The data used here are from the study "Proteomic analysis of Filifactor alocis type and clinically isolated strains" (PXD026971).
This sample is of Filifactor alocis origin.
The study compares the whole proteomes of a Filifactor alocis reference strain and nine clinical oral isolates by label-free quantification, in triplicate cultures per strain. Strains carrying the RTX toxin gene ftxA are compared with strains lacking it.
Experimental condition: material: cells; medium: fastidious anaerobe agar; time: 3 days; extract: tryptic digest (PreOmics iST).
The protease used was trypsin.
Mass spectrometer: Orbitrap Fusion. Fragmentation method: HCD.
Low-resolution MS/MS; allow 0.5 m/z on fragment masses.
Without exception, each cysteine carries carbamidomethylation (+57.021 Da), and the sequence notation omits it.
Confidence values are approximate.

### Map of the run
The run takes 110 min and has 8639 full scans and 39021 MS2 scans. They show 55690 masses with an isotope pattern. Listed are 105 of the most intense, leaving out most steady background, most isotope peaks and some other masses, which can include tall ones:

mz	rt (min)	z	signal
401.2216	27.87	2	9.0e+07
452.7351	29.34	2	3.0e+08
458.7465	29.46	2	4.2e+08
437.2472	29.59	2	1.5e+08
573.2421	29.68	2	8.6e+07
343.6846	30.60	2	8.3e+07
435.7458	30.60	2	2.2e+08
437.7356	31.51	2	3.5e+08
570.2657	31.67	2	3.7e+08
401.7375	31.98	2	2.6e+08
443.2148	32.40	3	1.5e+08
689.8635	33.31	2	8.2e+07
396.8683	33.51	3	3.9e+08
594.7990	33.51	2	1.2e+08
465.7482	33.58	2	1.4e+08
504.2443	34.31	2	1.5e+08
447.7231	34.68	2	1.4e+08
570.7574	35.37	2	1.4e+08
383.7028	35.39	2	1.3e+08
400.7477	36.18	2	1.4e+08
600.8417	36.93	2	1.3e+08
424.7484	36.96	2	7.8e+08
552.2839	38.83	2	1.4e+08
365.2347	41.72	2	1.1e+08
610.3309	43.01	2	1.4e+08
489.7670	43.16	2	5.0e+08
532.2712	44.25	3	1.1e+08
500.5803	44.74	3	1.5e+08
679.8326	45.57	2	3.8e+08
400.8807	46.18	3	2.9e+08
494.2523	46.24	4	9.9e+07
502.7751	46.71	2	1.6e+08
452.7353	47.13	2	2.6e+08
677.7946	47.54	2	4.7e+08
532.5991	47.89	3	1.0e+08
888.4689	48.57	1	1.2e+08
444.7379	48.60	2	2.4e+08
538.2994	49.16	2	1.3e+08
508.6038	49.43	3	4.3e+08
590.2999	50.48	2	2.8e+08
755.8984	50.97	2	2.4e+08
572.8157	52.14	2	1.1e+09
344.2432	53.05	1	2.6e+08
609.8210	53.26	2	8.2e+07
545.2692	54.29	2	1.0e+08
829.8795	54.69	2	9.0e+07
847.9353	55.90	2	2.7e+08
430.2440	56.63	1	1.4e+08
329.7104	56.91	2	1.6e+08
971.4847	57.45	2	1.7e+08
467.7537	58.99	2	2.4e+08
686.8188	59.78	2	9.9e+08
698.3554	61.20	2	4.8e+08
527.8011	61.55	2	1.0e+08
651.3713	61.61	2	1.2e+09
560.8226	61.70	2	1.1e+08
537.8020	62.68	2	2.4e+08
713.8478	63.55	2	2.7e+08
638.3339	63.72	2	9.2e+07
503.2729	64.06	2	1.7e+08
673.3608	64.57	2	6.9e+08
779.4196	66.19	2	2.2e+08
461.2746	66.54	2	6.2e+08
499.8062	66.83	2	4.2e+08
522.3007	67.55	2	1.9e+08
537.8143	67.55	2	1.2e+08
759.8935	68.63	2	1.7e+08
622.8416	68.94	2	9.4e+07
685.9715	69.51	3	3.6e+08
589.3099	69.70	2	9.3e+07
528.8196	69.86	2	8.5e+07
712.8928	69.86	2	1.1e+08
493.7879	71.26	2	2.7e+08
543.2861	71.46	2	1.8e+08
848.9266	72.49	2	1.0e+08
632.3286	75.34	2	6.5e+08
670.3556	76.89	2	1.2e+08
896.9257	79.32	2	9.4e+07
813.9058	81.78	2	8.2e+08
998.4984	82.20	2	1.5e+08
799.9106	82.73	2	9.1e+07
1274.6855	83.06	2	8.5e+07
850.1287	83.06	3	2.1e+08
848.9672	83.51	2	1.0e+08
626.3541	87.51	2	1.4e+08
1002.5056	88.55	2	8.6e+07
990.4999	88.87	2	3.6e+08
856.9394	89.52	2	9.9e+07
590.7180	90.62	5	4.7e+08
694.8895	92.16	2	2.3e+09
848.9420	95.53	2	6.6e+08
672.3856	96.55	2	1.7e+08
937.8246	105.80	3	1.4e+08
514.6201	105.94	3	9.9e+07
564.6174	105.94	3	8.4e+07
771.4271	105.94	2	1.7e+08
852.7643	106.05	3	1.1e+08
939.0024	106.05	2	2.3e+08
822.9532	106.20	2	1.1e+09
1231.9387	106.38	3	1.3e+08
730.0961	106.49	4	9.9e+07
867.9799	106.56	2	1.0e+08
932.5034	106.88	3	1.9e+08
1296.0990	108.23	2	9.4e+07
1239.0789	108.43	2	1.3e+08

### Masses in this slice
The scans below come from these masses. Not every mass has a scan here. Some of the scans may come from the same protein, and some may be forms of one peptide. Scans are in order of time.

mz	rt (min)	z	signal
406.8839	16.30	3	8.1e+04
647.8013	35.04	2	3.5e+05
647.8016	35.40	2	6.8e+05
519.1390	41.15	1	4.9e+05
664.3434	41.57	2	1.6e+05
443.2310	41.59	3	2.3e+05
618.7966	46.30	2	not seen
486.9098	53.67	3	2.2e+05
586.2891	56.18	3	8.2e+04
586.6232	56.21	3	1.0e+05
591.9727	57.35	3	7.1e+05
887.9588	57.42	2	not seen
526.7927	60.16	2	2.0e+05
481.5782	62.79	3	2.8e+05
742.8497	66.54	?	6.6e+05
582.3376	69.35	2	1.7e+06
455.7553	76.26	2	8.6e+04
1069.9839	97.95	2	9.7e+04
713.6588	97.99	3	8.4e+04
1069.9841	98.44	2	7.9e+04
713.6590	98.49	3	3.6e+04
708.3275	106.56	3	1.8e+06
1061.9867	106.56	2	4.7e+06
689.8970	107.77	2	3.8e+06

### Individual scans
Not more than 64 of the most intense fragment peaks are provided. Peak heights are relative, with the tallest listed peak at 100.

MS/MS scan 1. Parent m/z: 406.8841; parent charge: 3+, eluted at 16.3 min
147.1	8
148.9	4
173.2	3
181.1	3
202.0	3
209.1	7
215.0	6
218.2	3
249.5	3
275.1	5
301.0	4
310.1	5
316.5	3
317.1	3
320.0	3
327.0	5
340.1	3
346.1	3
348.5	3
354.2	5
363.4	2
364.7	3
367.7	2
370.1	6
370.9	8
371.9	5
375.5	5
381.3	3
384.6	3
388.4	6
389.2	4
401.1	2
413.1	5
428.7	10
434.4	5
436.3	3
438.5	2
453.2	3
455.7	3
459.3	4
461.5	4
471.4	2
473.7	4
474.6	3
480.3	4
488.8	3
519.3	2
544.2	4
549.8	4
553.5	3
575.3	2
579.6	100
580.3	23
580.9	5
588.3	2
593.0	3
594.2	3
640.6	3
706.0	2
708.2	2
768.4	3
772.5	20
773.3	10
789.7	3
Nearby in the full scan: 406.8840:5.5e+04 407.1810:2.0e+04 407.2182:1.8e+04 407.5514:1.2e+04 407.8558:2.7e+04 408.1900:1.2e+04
Peptide candidates: no reliable match

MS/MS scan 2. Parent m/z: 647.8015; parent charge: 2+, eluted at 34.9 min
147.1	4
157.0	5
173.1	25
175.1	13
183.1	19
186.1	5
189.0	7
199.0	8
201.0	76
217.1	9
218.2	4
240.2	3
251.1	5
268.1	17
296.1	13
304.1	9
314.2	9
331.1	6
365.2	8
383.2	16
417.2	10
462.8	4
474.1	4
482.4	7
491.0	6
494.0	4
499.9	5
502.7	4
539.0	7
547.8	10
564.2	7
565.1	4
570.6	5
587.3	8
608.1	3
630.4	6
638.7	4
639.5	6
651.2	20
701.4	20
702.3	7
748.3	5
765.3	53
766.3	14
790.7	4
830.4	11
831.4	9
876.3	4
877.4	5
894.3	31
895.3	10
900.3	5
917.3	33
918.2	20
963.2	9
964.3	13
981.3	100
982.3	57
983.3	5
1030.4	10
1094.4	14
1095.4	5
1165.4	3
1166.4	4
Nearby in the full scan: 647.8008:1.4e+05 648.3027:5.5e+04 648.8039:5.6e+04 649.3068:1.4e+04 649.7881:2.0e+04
Peptide candidates:
1. EAISENSM(+15.99)IER, 99%
From: UspA domain-containing protein (HMPREF0389_00492, D6GSD4)
Marked peaks: {"175.1": "y_1", "304.1": "y_2", "417.2": "y_3", "564.2": "y_4", "651.2": "y_5", "765.3": "y_6", "894.3": "y_7", "981.3": "y_8", "1094.4": "y_9", "547.8": "y_9^2", "201.0": "b_2", "314.2": "b_3", "157.0": "y_1-H2O", "748.3": "y_6-NH3", "876.3": "y_7-H2O", "877.4": "y_7-NH3", "964.3": "y_8-NH3", "183.1": "b_2-H2O", "296.1": "b_3-H2O", "383.2": "b_4-H2O", "173.1": "a_2", "638.7": "prec-H2O^2", "766.3": "y_6 isotope", "895.3": "y_7 isotope", "982.3": "y_8 isotope", "1095.4": "y_9 isotope"}

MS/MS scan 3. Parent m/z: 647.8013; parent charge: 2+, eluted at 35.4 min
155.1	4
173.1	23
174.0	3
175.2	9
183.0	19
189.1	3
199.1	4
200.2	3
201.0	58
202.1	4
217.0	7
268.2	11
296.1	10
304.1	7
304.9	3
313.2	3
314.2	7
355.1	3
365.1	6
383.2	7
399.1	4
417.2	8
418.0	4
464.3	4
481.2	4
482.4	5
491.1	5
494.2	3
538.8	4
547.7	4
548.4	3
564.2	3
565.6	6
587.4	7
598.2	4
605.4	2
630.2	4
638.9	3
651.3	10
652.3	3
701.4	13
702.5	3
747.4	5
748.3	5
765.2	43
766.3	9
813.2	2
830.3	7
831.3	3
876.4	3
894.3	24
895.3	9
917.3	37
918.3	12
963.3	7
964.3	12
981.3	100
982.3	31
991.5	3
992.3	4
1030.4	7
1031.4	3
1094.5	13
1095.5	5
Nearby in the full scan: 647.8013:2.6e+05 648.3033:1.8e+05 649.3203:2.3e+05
The same precursor as scan 2 and at about the same time. Shared peaks include that scan's y_3, y_4, y_5, y_6, y_7, y_8, y_9 and y_9^2.
Peptide candidates:
1. EAISENSM(+15.99)IER, 99%
From: UspA domain-containing protein (HMPREF0389_00492, D6GSD4)
Marked peaks: {"175.2": "y_1", "304.1": "y_2", "417.2": "y_3", "564.2": "y_4", "651.3": "y_5", "765.2": "y_6", "894.3": "y_7", "981.3": "y_8", "491.1": "y_8^2", "1094.5": "y_9", "547.7": "y_9^2", "201.0": "b_2", "314.2": "b_3", "991.5": "b_9", "399.1": "y_3-H2O", "747.4": "y_6-H2O", "748.3": "y_6-NH3", "876.4": "y_7-H2O", "964.3": "y_8-NH3", "183.0": "b_2-H2O", "296.1": "b_3-H2O", "173.1": "a_2", "652.3": "y_5 isotope", "766.3": "y_6 isotope", "895.3": "y_7 isotope", "982.3": "y_8 isotope", "1095.5": "y_9 isotope"}

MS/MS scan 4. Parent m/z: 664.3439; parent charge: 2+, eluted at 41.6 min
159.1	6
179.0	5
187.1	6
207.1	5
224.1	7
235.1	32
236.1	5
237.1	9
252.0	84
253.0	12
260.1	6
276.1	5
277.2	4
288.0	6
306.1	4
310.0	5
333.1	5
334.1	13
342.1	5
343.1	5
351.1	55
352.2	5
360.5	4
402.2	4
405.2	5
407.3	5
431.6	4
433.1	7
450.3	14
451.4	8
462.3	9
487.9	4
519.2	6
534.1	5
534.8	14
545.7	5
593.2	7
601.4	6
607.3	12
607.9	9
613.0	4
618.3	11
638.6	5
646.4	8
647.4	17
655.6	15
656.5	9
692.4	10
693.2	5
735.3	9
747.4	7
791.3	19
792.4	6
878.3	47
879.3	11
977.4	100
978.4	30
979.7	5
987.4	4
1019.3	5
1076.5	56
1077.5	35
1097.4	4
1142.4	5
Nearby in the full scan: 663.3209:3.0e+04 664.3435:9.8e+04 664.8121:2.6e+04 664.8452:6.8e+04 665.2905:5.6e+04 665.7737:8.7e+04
Peptide candidates:
1. NHVVSVVMGETR, 99%
From: UspA domain-containing protein (HMPREF0389_00492, D6GSD4)
Marked peaks: {"276.1": "y_2", "405.2": "y_3", "462.3": "y_4", "593.2": "y_5", "692.4": "y_6", "791.3": "y_7", "878.3": "y_8", "977.4": "y_9", "1076.5": "y_10", "607.3": "y_11^2", "252.0": "b_2", "351.1": "b_3", "450.3": "b_4", "735.3": "b_7", "235.1": "b_2-NH3", "333.1": "b_3-H2O", "334.1": "b_3-NH3", "433.1": "b_4-NH3", "519.2": "b_5-H2O", "618.3": "b_6-H2O", "224.1": "a_2", "655.6": "prec-H2O^2", "352.2": "b_3 isotope", "792.4": "y_7 isotope", "879.3": "y_8 isotope", "978.4": "y_9 isotope", "1077.5": "y_10 isotope"}

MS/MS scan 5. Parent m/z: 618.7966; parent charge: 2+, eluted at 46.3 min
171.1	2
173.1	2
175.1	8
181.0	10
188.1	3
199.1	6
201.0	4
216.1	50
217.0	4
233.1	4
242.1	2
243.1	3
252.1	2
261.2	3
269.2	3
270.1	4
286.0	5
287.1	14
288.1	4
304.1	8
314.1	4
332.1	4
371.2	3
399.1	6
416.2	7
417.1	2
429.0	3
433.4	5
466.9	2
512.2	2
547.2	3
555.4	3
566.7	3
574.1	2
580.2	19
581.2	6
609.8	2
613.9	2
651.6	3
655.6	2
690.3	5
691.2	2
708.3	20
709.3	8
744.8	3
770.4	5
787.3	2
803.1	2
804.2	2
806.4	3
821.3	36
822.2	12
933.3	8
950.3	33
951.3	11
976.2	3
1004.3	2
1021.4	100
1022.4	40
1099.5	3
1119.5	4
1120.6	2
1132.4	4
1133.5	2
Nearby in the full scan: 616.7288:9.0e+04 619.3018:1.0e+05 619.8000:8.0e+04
Peptide candidates:
1. SQAELQFEER, 99%
From: Universal bacterial protein YeaZ (yeaZ, D6GTK5)
Marked peaks: {"175.1": "y_1", "304.1": "y_2", "580.2": "y_4", "708.3": "y_5", "821.3": "y_6", "950.3": "y_7", "1021.4": "y_8", "216.1": "b_2", "287.1": "b_3", "286.0": "y_2-H2O", "690.3": "y_5-H2O", "1132.4": "y_9-NH3", "199.1": "b_2-NH3", "269.2": "b_3-H2O", "270.1": "b_3-NH3", "399.1": "b_4-NH3", "512.2": "b_5-NH3", "787.3": "b_7-NH3", "188.1": "a_2", "609.8": "prec-H2O^2", "581.2": "y_4 isotope", "709.3": "y_5 isotope", "822.2": "y_6 isotope", "951.3": "y_7 isotope", "1022.4": "y_8 isotope", "1133.5": "y_9-NH3 isotope"}

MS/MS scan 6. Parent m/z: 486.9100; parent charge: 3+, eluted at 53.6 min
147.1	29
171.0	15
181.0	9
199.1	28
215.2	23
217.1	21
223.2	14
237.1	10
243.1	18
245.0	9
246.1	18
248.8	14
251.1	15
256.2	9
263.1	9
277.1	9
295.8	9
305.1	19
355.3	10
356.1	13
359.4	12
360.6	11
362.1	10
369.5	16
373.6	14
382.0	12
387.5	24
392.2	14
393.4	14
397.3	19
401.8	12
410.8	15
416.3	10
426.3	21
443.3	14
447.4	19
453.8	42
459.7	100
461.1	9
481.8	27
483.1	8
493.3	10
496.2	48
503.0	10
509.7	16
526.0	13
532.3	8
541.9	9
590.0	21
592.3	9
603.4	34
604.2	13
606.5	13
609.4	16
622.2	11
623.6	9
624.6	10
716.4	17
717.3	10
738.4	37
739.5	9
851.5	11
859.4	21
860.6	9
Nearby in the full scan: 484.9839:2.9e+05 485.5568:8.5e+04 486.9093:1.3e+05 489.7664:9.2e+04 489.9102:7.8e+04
Peptide candidates:
1. ESDM(+15.99)EIEIHIVK, 99%
From: UspA domain-containing protein (HMPREF0389_00492, D6GSD4)
Marked peaks: {"147.1": "y_1", "246.1": "y_2", "359.4": "y_3", "496.2": "y_4", "609.4": "y_5", "738.4": "y_6", "851.5": "y_7", "426.3": "y_7^2", "217.1": "b_2", "461.1": "b_4-H2O", "739.5": "y_6 isotope"}

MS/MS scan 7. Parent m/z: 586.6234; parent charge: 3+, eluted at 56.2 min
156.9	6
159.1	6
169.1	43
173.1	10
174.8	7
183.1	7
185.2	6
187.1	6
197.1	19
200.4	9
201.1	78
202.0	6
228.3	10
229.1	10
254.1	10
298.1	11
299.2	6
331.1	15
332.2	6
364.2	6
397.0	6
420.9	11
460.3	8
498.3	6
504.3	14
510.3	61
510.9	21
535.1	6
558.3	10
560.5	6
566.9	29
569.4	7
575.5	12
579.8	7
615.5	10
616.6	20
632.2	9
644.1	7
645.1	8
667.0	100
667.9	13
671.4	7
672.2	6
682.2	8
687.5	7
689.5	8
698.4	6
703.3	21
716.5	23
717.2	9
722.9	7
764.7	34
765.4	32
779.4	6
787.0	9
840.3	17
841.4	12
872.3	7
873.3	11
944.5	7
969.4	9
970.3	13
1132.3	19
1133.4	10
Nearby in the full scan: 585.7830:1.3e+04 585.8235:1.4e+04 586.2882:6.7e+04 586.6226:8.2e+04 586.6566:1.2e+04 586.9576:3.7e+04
Peptide candidates:
1. DIPVTVYEHQDEGVR selected as M+1, 99%
From: tRNA-specific 2-thiouridylase MnmA (mnmA, D6GRR4)
Marked peaks: {"331.1": "y_3", "460.3": "y_4", "703.3": "y_6", "840.3": "y_7", "420.9": "y_7^2", "969.4": "y_8", "1132.3": "y_9", "566.9": "y_9^2", "616.6": "y_10^2", "667.0": "y_11^2", "716.5": "y_12^2", "764.7": "y_13^2", "510.3": "y_13^3", "229.1": "b_2", "201.1": "a_2", "298.1": "a_3", "1133.4": "y_9 isotope"}

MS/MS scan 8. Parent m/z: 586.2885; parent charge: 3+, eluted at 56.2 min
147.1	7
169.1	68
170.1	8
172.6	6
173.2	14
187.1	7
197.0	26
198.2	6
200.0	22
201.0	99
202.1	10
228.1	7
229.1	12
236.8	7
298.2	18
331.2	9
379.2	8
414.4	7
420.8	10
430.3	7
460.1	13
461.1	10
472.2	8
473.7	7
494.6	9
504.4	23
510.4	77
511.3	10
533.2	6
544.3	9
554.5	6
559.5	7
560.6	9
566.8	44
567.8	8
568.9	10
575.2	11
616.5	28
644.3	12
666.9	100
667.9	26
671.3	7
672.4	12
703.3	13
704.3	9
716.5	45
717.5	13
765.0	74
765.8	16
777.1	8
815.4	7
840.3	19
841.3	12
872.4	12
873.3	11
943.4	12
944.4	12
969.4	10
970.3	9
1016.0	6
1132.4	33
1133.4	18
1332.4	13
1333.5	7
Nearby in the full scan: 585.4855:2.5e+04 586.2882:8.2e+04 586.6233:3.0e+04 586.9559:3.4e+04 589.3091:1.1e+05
Peptide candidates:
1. DIPVTVYEHQDEGVR, 99%
From: tRNA-specific 2-thiouridylase MnmA (mnmA, D6GRR4)
Marked peaks: {"331.2": "y_3", "460.1": "y_4", "575.2": "y_5", "703.3": "y_6", "840.3": "y_7", "420.8": "y_7^2", "969.4": "y_8", "1132.4": "y_9", "566.8": "y_9^2", "616.5": "y_10^2", "1332.4": "y_11", "666.9": "y_11^2", "716.5": "y_12^2", "765.0": "y_13^2", "510.4": "y_13^3", "229.1": "b_2", "201.0": "a_2", "298.2": "a_3", "841.3": "y_7 isotope", "1133.4": "y_9 isotope", "1333.5": "y_11 isotope"}

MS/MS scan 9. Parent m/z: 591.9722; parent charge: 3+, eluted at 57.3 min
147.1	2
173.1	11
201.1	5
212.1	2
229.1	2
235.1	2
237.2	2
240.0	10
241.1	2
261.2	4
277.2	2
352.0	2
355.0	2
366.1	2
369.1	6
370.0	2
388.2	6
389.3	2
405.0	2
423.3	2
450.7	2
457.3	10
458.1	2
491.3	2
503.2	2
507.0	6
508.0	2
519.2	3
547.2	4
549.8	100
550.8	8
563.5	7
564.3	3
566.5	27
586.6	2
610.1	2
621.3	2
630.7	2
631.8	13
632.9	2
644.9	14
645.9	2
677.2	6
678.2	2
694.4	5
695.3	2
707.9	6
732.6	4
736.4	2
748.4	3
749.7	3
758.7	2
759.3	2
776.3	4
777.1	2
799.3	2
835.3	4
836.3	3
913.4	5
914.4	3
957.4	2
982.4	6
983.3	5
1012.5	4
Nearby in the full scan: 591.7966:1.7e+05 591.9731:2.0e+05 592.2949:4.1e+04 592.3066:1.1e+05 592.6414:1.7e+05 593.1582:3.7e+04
Peptide candidates:
1. EQEVYLVHVSVTENK, 99%
From: UspA domain-containing protein (HMPREF0389_00492, D6GSD4)
Marked peaks: {"261.2": "y_2", "677.2": "y_6", "776.3": "y_7", "913.4": "y_8", "457.3": "y_8^2", "1012.5": "y_9", "644.9": "y_11^2", "694.4": "y_12^2", "549.8": "b_9^2", "240.0": "b_2-H2O", "369.1": "b_3-H2O", "678.2": "y_6 isotope", "914.4": "y_8 isotope"}

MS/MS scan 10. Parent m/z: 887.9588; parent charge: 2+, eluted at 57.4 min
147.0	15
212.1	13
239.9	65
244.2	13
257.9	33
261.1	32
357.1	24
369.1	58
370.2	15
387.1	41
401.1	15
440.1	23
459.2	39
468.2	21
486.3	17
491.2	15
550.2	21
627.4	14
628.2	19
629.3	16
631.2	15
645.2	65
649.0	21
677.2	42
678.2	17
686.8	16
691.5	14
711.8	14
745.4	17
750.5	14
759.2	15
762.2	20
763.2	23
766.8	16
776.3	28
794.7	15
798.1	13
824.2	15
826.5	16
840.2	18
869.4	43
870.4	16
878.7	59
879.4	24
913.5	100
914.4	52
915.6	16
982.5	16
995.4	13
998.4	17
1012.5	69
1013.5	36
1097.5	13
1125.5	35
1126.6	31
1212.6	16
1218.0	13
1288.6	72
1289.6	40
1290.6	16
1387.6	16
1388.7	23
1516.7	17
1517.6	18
Peptide candidates:
1. EQEVYLVHVSVTENK selected as M+1, 99%
From: UspA domain-containing protein (HMPREF0389_00492, D6GSD4)
Marked peaks: {"147.0": "y_1", "261.1": "y_2", "491.2": "y_4", "677.2": "y_6", "776.3": "y_7", "913.5": "y_8", "1012.5": "y_9", "1125.5": "y_10", "1288.6": "y_11", "645.2": "y_11^2", "1387.6": "y_12", "1516.7": "y_13", "257.9": "b_2", "387.1": "b_3", "486.3": "b_4", "649.0": "b_5", "762.2": "b_6", "998.4": "b_8", "1097.5": "b_9", "995.4": "y_9-NH3", "239.9": "b_2-H2O", "369.1": "b_3-H2O", "468.2": "b_4-H2O", "631.2": "b_5-H2O", "745.4": "b_6-NH3", "759.2": "y_13^2 or y_7-NH3", "878.7": "prec-H2O^2", "370.2": "b_3-H2O isotope", "678.2": "y_6 isotope", "914.4": "y_8 isotope", "1013.5": "y_9 isotope", "1126.6": "y_10 isotope", "1289.6": "y_11 isotope", "1517.6": "y_13 isotope"}

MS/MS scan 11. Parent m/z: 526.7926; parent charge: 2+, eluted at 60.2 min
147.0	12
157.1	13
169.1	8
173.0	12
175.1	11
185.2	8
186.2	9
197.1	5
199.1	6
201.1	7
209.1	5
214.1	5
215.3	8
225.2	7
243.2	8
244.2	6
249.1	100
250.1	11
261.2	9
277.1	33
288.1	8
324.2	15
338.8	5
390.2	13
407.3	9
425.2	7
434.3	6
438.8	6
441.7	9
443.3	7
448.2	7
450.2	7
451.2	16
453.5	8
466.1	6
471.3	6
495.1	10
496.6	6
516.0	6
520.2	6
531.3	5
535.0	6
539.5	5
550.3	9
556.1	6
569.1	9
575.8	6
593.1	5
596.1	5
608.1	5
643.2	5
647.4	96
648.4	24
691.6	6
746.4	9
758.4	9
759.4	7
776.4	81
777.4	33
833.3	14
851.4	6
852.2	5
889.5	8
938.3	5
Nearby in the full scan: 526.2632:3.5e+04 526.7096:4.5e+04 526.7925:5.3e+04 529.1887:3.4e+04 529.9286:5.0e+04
Peptide candidates:
1. YIEPVYLR, 99%
From: Universal bacterial protein YeaZ (yeaZ, D6GTK5)
Marked peaks: {"175.1": "y_1", "288.1": "y_2", "451.2": "y_3", "550.3": "y_4", "647.4": "y_5", "324.2": "y_5^2", "776.4": "y_6", "889.5": "y_7", "277.1": "b_2", "157.1": "y_1-H2O", "434.3": "y_3-NH3", "758.4": "y_6-H2O", "249.1": "a_2", "648.4": "y_5 isotope", "777.4": "y_6 isotope"}

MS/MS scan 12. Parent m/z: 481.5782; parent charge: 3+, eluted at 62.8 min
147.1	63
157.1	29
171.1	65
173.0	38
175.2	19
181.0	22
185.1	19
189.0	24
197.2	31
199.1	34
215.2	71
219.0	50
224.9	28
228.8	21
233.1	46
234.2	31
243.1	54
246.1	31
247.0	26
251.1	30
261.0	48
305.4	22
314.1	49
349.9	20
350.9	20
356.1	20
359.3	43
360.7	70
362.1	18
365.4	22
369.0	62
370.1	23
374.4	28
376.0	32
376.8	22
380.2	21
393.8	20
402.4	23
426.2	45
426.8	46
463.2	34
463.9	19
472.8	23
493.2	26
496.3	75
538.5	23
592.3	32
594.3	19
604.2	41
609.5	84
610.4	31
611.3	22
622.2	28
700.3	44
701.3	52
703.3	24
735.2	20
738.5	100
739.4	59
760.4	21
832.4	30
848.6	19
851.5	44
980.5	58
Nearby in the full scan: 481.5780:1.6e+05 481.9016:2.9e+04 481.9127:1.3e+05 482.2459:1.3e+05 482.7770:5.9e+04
Compared with scan 6, the neutral mass is about 16.00 Da lighter. Shared peaks include that scan's y_1, y_2, y_3, y_4, y_5, y_6, y_7 and y_7^2.
Peptide candidates:
1. ESDMEIEIHIVK, 99%
From: UspA domain-containing protein (HMPREF0389_00492, D6GSD4)
Marked peaks: {"147.1": "y_1", "246.1": "y_2", "359.3": "y_3", "496.3": "y_4", "609.5": "y_5", "305.4": "y_5^2", "738.5": "y_6", "851.5": "y_7", "426.2": "y_7^2", "980.5": "y_8", "463.2": "b_4", "199.1": "b_2-H2O", "314.1": "b_3-H2O", "189.0": "a_2", "610.4": "y_5 isotope", "739.4": "y_6 isotope"}

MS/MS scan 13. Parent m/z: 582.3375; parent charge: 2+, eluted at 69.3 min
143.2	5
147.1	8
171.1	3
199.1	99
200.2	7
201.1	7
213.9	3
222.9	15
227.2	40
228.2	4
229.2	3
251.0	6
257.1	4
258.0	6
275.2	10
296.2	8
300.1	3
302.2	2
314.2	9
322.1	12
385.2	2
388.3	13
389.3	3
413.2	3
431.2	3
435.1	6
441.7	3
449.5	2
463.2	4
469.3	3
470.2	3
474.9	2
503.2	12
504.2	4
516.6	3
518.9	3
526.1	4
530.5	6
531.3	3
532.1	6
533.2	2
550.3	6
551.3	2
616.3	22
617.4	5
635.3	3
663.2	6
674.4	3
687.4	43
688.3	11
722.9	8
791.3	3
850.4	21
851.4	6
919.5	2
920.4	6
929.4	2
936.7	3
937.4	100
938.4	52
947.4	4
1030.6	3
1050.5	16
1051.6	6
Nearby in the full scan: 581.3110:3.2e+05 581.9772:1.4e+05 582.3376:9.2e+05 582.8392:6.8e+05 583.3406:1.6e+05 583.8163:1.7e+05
Peptide candidates:
1. LLSYALDLQK, 99%
From: UspA domain-containing protein (HMPREF0389_00492, D6GSD4)
Marked peaks: {"147.1": "y_1", "275.2": "y_2", "388.3": "y_3", "503.2": "y_4", "616.3": "y_5", "687.4": "y_6", "850.4": "y_7", "937.4": "y_8", "469.3": "y_8^2", "1050.5": "y_9", "227.2": "b_2", "314.2": "b_3", "257.1": "y_2-H2O", "258.0": "y_2-NH3", "919.5": "y_8-H2O", "920.4": "y_8-NH3", "296.2": "b_3-H2O", "199.1": "a_2", "389.3": "y_3 isotope", "504.2": "y_4 isotope", "617.4": "y_5 isotope", "688.3": "y_6 isotope", "851.4": "y_7 isotope", "938.4": "y_8 isotope", "1051.6": "y_9 isotope"}

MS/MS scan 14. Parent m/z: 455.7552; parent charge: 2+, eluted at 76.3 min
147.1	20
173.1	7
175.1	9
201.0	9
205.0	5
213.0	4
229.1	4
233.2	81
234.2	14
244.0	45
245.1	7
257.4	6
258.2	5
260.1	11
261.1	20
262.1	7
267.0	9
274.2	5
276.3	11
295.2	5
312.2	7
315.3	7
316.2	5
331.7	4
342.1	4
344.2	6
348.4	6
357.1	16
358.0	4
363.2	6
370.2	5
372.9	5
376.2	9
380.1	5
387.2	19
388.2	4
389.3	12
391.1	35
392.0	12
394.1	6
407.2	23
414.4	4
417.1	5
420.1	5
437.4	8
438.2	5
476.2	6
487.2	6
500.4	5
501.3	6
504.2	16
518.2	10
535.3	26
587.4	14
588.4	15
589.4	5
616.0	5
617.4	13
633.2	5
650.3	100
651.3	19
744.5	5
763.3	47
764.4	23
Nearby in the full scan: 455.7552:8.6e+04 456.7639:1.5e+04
Peptide candidates:
1. FLDQFLK, 99%
From: tRNA-specific 2-thiouridylase MnmA (mnmA, D6GRR4)
Marked peaks: {"147.1": "y_1", "260.1": "y_2", "407.2": "y_3", "535.3": "y_4", "650.3": "y_5", "763.3": "y_6", "261.1": "b_2", "376.2": "b_3", "504.2": "b_4", "651.3": "b_5", "764.4": "b_6", "389.3": "y_3-H2O", "518.2": "y_4-NH3", "487.2": "b_4-NH3", "233.2": "a_2"}

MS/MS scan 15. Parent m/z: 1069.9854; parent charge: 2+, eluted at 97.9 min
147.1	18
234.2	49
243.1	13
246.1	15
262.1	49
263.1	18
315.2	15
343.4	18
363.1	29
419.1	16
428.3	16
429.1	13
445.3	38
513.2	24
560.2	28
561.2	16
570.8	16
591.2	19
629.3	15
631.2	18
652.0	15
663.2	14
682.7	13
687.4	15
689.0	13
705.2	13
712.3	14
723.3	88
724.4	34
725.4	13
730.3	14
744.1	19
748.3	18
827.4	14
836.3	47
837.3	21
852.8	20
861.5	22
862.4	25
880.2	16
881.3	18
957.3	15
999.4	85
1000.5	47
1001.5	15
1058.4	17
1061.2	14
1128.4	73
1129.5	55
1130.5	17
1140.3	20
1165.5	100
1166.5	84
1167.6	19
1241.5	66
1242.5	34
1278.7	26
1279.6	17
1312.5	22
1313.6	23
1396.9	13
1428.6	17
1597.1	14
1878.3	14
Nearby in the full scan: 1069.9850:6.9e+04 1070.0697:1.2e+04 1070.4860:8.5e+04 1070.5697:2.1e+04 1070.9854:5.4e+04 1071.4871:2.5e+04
Peptide candidates:
1. NFTDSM(+15.99)DALEYLYDQAVK, 99%
From: UspA domain-containing protein (HMPREF0389_00492, D6GSD4)
Marked peaks: {"147.1": "y_1", "246.1": "y_2", "445.3": "y_4", "560.2": "y_5", "723.3": "y_6", "836.3": "y_7", "999.4": "y_8", "1128.4": "y_9", "1241.5": "y_10", "1312.5": "y_11", "262.1": "b_2", "363.1": "b_3", "712.3": "b_6", "827.4": "b_7", "1140.3": "b_10", "428.3": "y_4-NH3", "880.2": "b_8-H2O", "881.3": "b_8-NH3", "234.2": "a_2", "705.2": "y_6-H2O or y_12-H2O^2", "1061.2": "prec-H2O^2", "724.4": "y_6 isotope", "837.3": "y_7 isotope", "1000.5": "y_8 isotope", "1129.5": "y_9 isotope", "1242.5": "y_10 isotope"}

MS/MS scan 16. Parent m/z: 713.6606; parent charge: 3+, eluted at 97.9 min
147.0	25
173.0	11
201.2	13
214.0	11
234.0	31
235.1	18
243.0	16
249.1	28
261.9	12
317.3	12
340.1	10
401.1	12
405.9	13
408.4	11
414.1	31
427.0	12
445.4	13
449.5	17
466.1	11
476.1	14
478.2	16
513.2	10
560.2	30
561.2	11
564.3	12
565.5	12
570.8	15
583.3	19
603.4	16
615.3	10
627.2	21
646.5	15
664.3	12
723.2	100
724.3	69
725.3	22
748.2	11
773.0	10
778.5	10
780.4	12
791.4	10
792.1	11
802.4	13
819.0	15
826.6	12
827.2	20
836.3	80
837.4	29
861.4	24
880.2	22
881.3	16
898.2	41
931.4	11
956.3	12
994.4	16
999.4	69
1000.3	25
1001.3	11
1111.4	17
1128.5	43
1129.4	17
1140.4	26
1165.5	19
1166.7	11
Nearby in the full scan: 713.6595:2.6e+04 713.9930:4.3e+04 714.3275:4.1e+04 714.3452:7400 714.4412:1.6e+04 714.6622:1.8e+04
Same neutral mass as scan 15, at another charge and at about the same time. Recurring here: that scan's b_7, b_10, y_1, y_5, y_6, y_7, y_8 and y_9.
Peptide candidates:
1. NFTDSM(+15.99)DALEYLYDQAVK, 99%
From: UspA domain-containing protein (HMPREF0389_00492, D6GSD4)
Marked peaks: {"147.0": "y_1", "560.2": "y_5", "723.2": "y_6", "836.3": "y_7", "999.4": "y_8", "1128.5": "y_9", "261.9": "b_2", "478.2": "b_4", "827.2": "b_7", "414.1": "b_7^2", "898.2": "b_8", "1140.4": "b_10", "570.8": "b_10^2", "880.2": "b_8-H2O", "234.0": "a_2", "561.2": "y_5 isotope", "837.4": "y_7 isotope", "1000.3": "y_8 isotope", "1129.4": "y_9 isotope"}

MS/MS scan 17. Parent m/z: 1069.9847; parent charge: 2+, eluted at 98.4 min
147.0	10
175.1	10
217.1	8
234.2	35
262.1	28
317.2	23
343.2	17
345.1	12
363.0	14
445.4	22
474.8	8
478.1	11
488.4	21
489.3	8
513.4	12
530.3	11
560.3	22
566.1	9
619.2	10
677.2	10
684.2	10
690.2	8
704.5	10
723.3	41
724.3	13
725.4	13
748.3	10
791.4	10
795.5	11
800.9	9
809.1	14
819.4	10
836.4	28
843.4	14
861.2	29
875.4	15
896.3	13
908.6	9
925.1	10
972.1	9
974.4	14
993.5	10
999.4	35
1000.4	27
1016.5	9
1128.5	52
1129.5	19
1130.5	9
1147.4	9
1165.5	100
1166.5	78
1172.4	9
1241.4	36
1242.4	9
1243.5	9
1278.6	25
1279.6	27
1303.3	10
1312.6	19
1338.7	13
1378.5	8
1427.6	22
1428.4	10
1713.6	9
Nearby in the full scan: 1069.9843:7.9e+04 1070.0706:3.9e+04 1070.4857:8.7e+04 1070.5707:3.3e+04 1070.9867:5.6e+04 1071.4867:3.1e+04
Same precursor as scan 15. Recurring here: that scan's y_4, y_5, y_6, y_7, y_8, y_9, y_10 and y_11.
Peptide candidates:
1. NFTDSM(+15.99)DALEYLYDQAVK, 99%
From: UspA domain-containing protein (HMPREF0389_00492, D6GSD4)
Marked peaks: {"147.0": "y_1", "317.2": "y_3", "445.4": "y_4", "560.3": "y_5", "723.3": "y_6", "836.4": "y_7", "999.4": "y_8", "1128.5": "y_9", "1241.4": "y_10", "1312.6": "y_11", "1427.6": "y_12", "262.1": "b_2", "363.0": "b_3", "478.1": "b_4", "1303.3": "b_11", "819.4": "y_7-NH3", "345.1": "b_3-H2O", "809.1": "b_7-H2O", "234.2": "a_2", "684.2": "a_6", "724.3": "y_6 isotope", "1000.4": "y_8 isotope", "1129.5": "y_9 isotope", "1242.4": "y_10 isotope", "1428.4": "y_12 isotope"}

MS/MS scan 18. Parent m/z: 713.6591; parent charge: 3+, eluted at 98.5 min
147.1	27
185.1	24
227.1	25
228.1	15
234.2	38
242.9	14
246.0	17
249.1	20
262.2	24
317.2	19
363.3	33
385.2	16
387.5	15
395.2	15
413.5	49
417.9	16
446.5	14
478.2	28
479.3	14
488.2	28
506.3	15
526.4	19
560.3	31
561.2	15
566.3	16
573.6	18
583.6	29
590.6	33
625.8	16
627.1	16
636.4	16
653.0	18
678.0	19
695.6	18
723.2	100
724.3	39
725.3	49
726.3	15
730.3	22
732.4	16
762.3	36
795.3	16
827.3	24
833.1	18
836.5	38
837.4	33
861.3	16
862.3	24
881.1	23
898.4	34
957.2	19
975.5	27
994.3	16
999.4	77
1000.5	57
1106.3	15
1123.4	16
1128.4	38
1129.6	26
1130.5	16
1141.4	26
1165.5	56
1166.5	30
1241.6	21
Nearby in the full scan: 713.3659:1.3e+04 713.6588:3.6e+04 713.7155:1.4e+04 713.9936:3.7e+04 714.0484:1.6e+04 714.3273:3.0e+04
Same neutral mass as scan 17, at another charge and at about the same time. Shared peaks include scan 17's y_1, y_3, y_5, y_6, y_7, y_8, y_9 and y_10.
Peptide candidates:
1. NFTDSM(+15.99)DALEYLYDQAVK, 99%
From: UspA domain-containing protein (HMPREF0389_00492, D6GSD4)
Marked peaks: {"147.1": "y_1", "246.0": "y_2", "317.2": "y_3", "560.3": "y_5", "723.2": "y_6", "836.5": "y_7", "999.4": "y_8", "1128.4": "y_9", "1241.6": "y_10", "262.2": "b_2", "363.3": "b_3", "478.2": "b_4", "827.3": "b_7", "898.4": "b_8", "506.3": "b_9^2", "234.2": "a_2", "561.2": "y_5 isotope", "724.3": "y_6 isotope", "1000.5": "y_8 isotope"}

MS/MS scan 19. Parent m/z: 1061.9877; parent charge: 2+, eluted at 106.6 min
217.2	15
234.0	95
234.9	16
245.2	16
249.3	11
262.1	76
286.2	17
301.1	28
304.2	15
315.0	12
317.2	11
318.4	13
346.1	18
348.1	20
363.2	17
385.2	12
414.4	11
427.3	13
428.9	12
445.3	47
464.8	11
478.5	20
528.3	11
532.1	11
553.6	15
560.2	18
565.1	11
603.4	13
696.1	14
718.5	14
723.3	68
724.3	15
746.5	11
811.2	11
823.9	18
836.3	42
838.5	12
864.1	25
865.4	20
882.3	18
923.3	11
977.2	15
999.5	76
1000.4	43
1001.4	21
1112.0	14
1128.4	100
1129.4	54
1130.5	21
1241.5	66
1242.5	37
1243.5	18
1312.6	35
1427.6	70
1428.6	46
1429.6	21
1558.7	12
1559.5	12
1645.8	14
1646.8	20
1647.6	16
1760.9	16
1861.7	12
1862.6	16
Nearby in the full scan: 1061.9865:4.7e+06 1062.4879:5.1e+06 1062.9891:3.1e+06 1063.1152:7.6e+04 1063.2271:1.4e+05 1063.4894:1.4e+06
Relative to scan 17, this peptide measures about 15.99 Da lighter. Recurring here: scan 17's y_5, y_6, y_7, y_8, y_9, y_10, y_11 and y_12.
Peptide candidates:
1. NFTDSMDALEYLYDQAVK, 99%
From: UspA domain-containing protein (HMPREF0389_00492, D6GSD4)
Marked peaks: {"317.2": "y_3", "445.3": "y_4", "560.2": "y_5", "723.3": "y_6", "836.3": "y_7", "999.5": "y_8", "1128.4": "y_9", "1241.5": "y_10", "1312.6": "y_11", "1427.6": "y_12", "1558.7": "y_13", "1645.8": "y_14", "1861.7": "y_16", "262.1": "b_2", "363.2": "b_3", "565.1": "b_5", "696.1": "b_6", "811.2": "b_7", "882.3": "b_8", "427.3": "y_4-H2O", "245.2": "b_2-NH3", "346.1": "b_3-NH3", "864.1": "b_8-H2O", "234.0": "a_2", "724.3": "y_6 isotope", "1000.4": "y_8 isotope", "1129.4": "y_9 isotope", "1242.5": "y_10 isotope", "1428.6": "y_12 isotope", "1862.6": "y_16 isotope"}

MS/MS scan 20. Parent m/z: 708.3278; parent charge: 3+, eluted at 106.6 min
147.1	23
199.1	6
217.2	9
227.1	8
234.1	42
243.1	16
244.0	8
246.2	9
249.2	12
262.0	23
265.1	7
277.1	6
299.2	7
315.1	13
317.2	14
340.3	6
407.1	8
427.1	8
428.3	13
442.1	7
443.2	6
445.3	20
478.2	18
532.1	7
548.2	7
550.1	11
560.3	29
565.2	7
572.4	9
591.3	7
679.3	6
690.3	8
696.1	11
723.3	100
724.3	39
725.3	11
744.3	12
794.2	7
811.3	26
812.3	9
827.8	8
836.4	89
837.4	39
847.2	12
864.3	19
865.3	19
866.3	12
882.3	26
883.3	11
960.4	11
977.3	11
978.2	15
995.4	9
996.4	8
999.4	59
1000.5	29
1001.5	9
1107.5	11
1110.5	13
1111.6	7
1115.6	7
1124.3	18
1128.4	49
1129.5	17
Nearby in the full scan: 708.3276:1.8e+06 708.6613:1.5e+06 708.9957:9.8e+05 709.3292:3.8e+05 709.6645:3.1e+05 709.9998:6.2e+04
Same neutral mass as scan 19, in a different charge state and at about the same time. The peaks in common include scan 19's b_8, y_3, y_4, y_5, y_6, y_7, y_8 and y_9.
Peptide candidates:
1. NFTDSMDALEYLYDQAVK, 99%
From: UspA domain-containing protein (HMPREF0389_00492, D6GSD4)
Marked peaks: {"147.1": "y_1", "246.2": "y_2", "317.2": "y_3", "445.3": "y_4", "560.3": "y_5", "723.3": "y_6", "836.4": "y_7", "999.4": "y_8", "1128.4": "y_9", "262.0": "b_2", "478.2": "b_4", "565.2": "b_5", "696.1": "b_6", "811.3": "b_7", "882.3": "b_8", "995.4": "b_9", "299.2": "y_3-H2O", "427.1": "y_4-H2O", "1110.5": "y_9-H2O", "548.2": "b_5-NH3", "679.3": "b_6-NH3", "794.2": "b_7-NH3", "864.3": "b_8-H2O", "234.1": "a_2", "724.3": "y_6 isotope", "812.3": "b_7 isotope", "837.4": "y_7 isotope", "883.3": "b_8 isotope", "1000.5": "y_8 isotope", "1111.6": "y_9-H2O isotope", "1129.5": "y_9 isotope"}

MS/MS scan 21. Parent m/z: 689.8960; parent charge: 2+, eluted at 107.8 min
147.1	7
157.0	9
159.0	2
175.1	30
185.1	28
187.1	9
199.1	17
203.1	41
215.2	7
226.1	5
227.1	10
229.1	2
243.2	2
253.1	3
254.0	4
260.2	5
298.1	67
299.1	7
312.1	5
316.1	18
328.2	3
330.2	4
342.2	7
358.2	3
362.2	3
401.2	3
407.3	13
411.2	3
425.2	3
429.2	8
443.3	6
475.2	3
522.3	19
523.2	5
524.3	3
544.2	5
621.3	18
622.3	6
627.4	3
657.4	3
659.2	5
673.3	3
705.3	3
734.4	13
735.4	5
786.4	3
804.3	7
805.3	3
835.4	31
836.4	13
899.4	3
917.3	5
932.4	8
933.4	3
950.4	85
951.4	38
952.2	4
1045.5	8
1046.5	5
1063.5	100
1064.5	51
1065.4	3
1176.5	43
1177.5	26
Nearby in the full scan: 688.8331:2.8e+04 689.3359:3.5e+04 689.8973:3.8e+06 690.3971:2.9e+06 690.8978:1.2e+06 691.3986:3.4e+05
Peptide candidates:
1. TTILDTLVDFIK, 99%
From: UspA domain-containing protein (HMPREF0389_00492, D6GSD4)
Marked peaks: {"147.1": "y_1", "260.2": "y_2", "407.3": "y_3", "522.3": "y_4", "621.3": "y_5", "734.4": "y_6", "835.4": "y_7", "950.4": "y_8", "1063.5": "y_9", "1176.5": "y_10", "203.1": "b_2", "316.1": "b_3", "429.2": "b_4", "544.2": "b_5", "243.2": "y_2-NH3", "932.4": "y_8-H2O", "1045.5": "y_9-H2O", "185.1": "b_2-H2O", "298.1": "b_3-H2O", "411.2": "b_4-H2O", "627.4": "b_6-H2O", "175.1": "a_2", "401.2": "a_4", "523.2": "y_4 isotope", "622.3": "y_5 isotope", "735.4": "y_6 isotope", "836.4": "y_7 isotope", "951.4": "y_8 isotope", "1064.5": "y_9 isotope", "1177.5": "y_10 isotope"}

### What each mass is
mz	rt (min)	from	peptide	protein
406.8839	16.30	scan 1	unassigned	-
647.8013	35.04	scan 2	EAISENSM(+15.99)IER	UspA domain-containing protein (D6GSD4)
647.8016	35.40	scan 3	EAISENSM(+15.99)IER	UspA domain-containing protein (D6GSD4)
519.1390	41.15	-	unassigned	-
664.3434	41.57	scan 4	NHVVSVVMGETR	UspA domain-containing protein (D6GSD4)
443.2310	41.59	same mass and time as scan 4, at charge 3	NHVVSVVMGETR	UspA domain-containing protein (D6GSD4)
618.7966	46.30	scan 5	SQAELQFEER	yeaZ
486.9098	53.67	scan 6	ESDM(+15.99)EIEIHIVK	UspA domain-containing protein (D6GSD4)
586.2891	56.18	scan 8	DIPVTVYEHQDEGVR	mnmA
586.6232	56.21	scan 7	DIPVTVYEHQDEGVR selected as M+1	mnmA
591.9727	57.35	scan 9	EQEVYLVHVSVTENK	UspA domain-containing protein (D6GSD4)
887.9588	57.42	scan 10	EQEVYLVHVSVTENK selected as M+1	UspA domain-containing protein (D6GSD4)
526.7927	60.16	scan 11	YIEPVYLR	yeaZ
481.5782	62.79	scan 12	ESDMEIEIHIVK	UspA domain-containing protein (D6GSD4)
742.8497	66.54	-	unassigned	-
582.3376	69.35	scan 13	LLSYALDLQK	UspA domain-containing protein (D6GSD4)
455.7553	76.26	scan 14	FLDQFLK	mnmA
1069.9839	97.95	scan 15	NFTDSM(+15.99)DALEYLYDQAVK	UspA domain-containing protein (D6GSD4)
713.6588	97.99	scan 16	NFTDSM(+15.99)DALEYLYDQAVK	UspA domain-containing protein (D6GSD4)
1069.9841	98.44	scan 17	NFTDSM(+15.99)DALEYLYDQAVK	UspA domain-containing protein (D6GSD4)
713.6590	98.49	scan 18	NFTDSM(+15.99)DALEYLYDQAVK	UspA domain-containing protein (D6GSD4)
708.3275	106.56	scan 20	NFTDSMDALEYLYDQAVK	UspA domain-containing protein (D6GSD4)
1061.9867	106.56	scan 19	NFTDSMDALEYLYDQAVK	UspA domain-containing protein (D6GSD4)
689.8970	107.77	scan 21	TTILDTLVDFIK	UspA domain-containing protein (D6GSD4)

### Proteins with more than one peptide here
- Scans 2, 3, 4, 6, 9, 10, 12, 13, 15, 16, 17, 18, 19, 20 and 21: 7 peptides of UspA domain-containing protein (HMPREF0389_00492, D6GSD4). These scans cover residues 17-26, 29-61, 73-84, 86-108 and 115-126 of its 127 residues.
- Scans 5 and 11: 2 peptides of Universal bacterial protein YeaZ (yeaZ, D6GTK5). These scans cover residues 204-211 and 213-222 of its 226 residues.
- Scans 7, 8 and 14: 2 peptides of tRNA-specific 2-thiouridylase MnmA (mnmA, D6GRR4). These scans cover residues 205-211 and 309-323 of its 371 residues.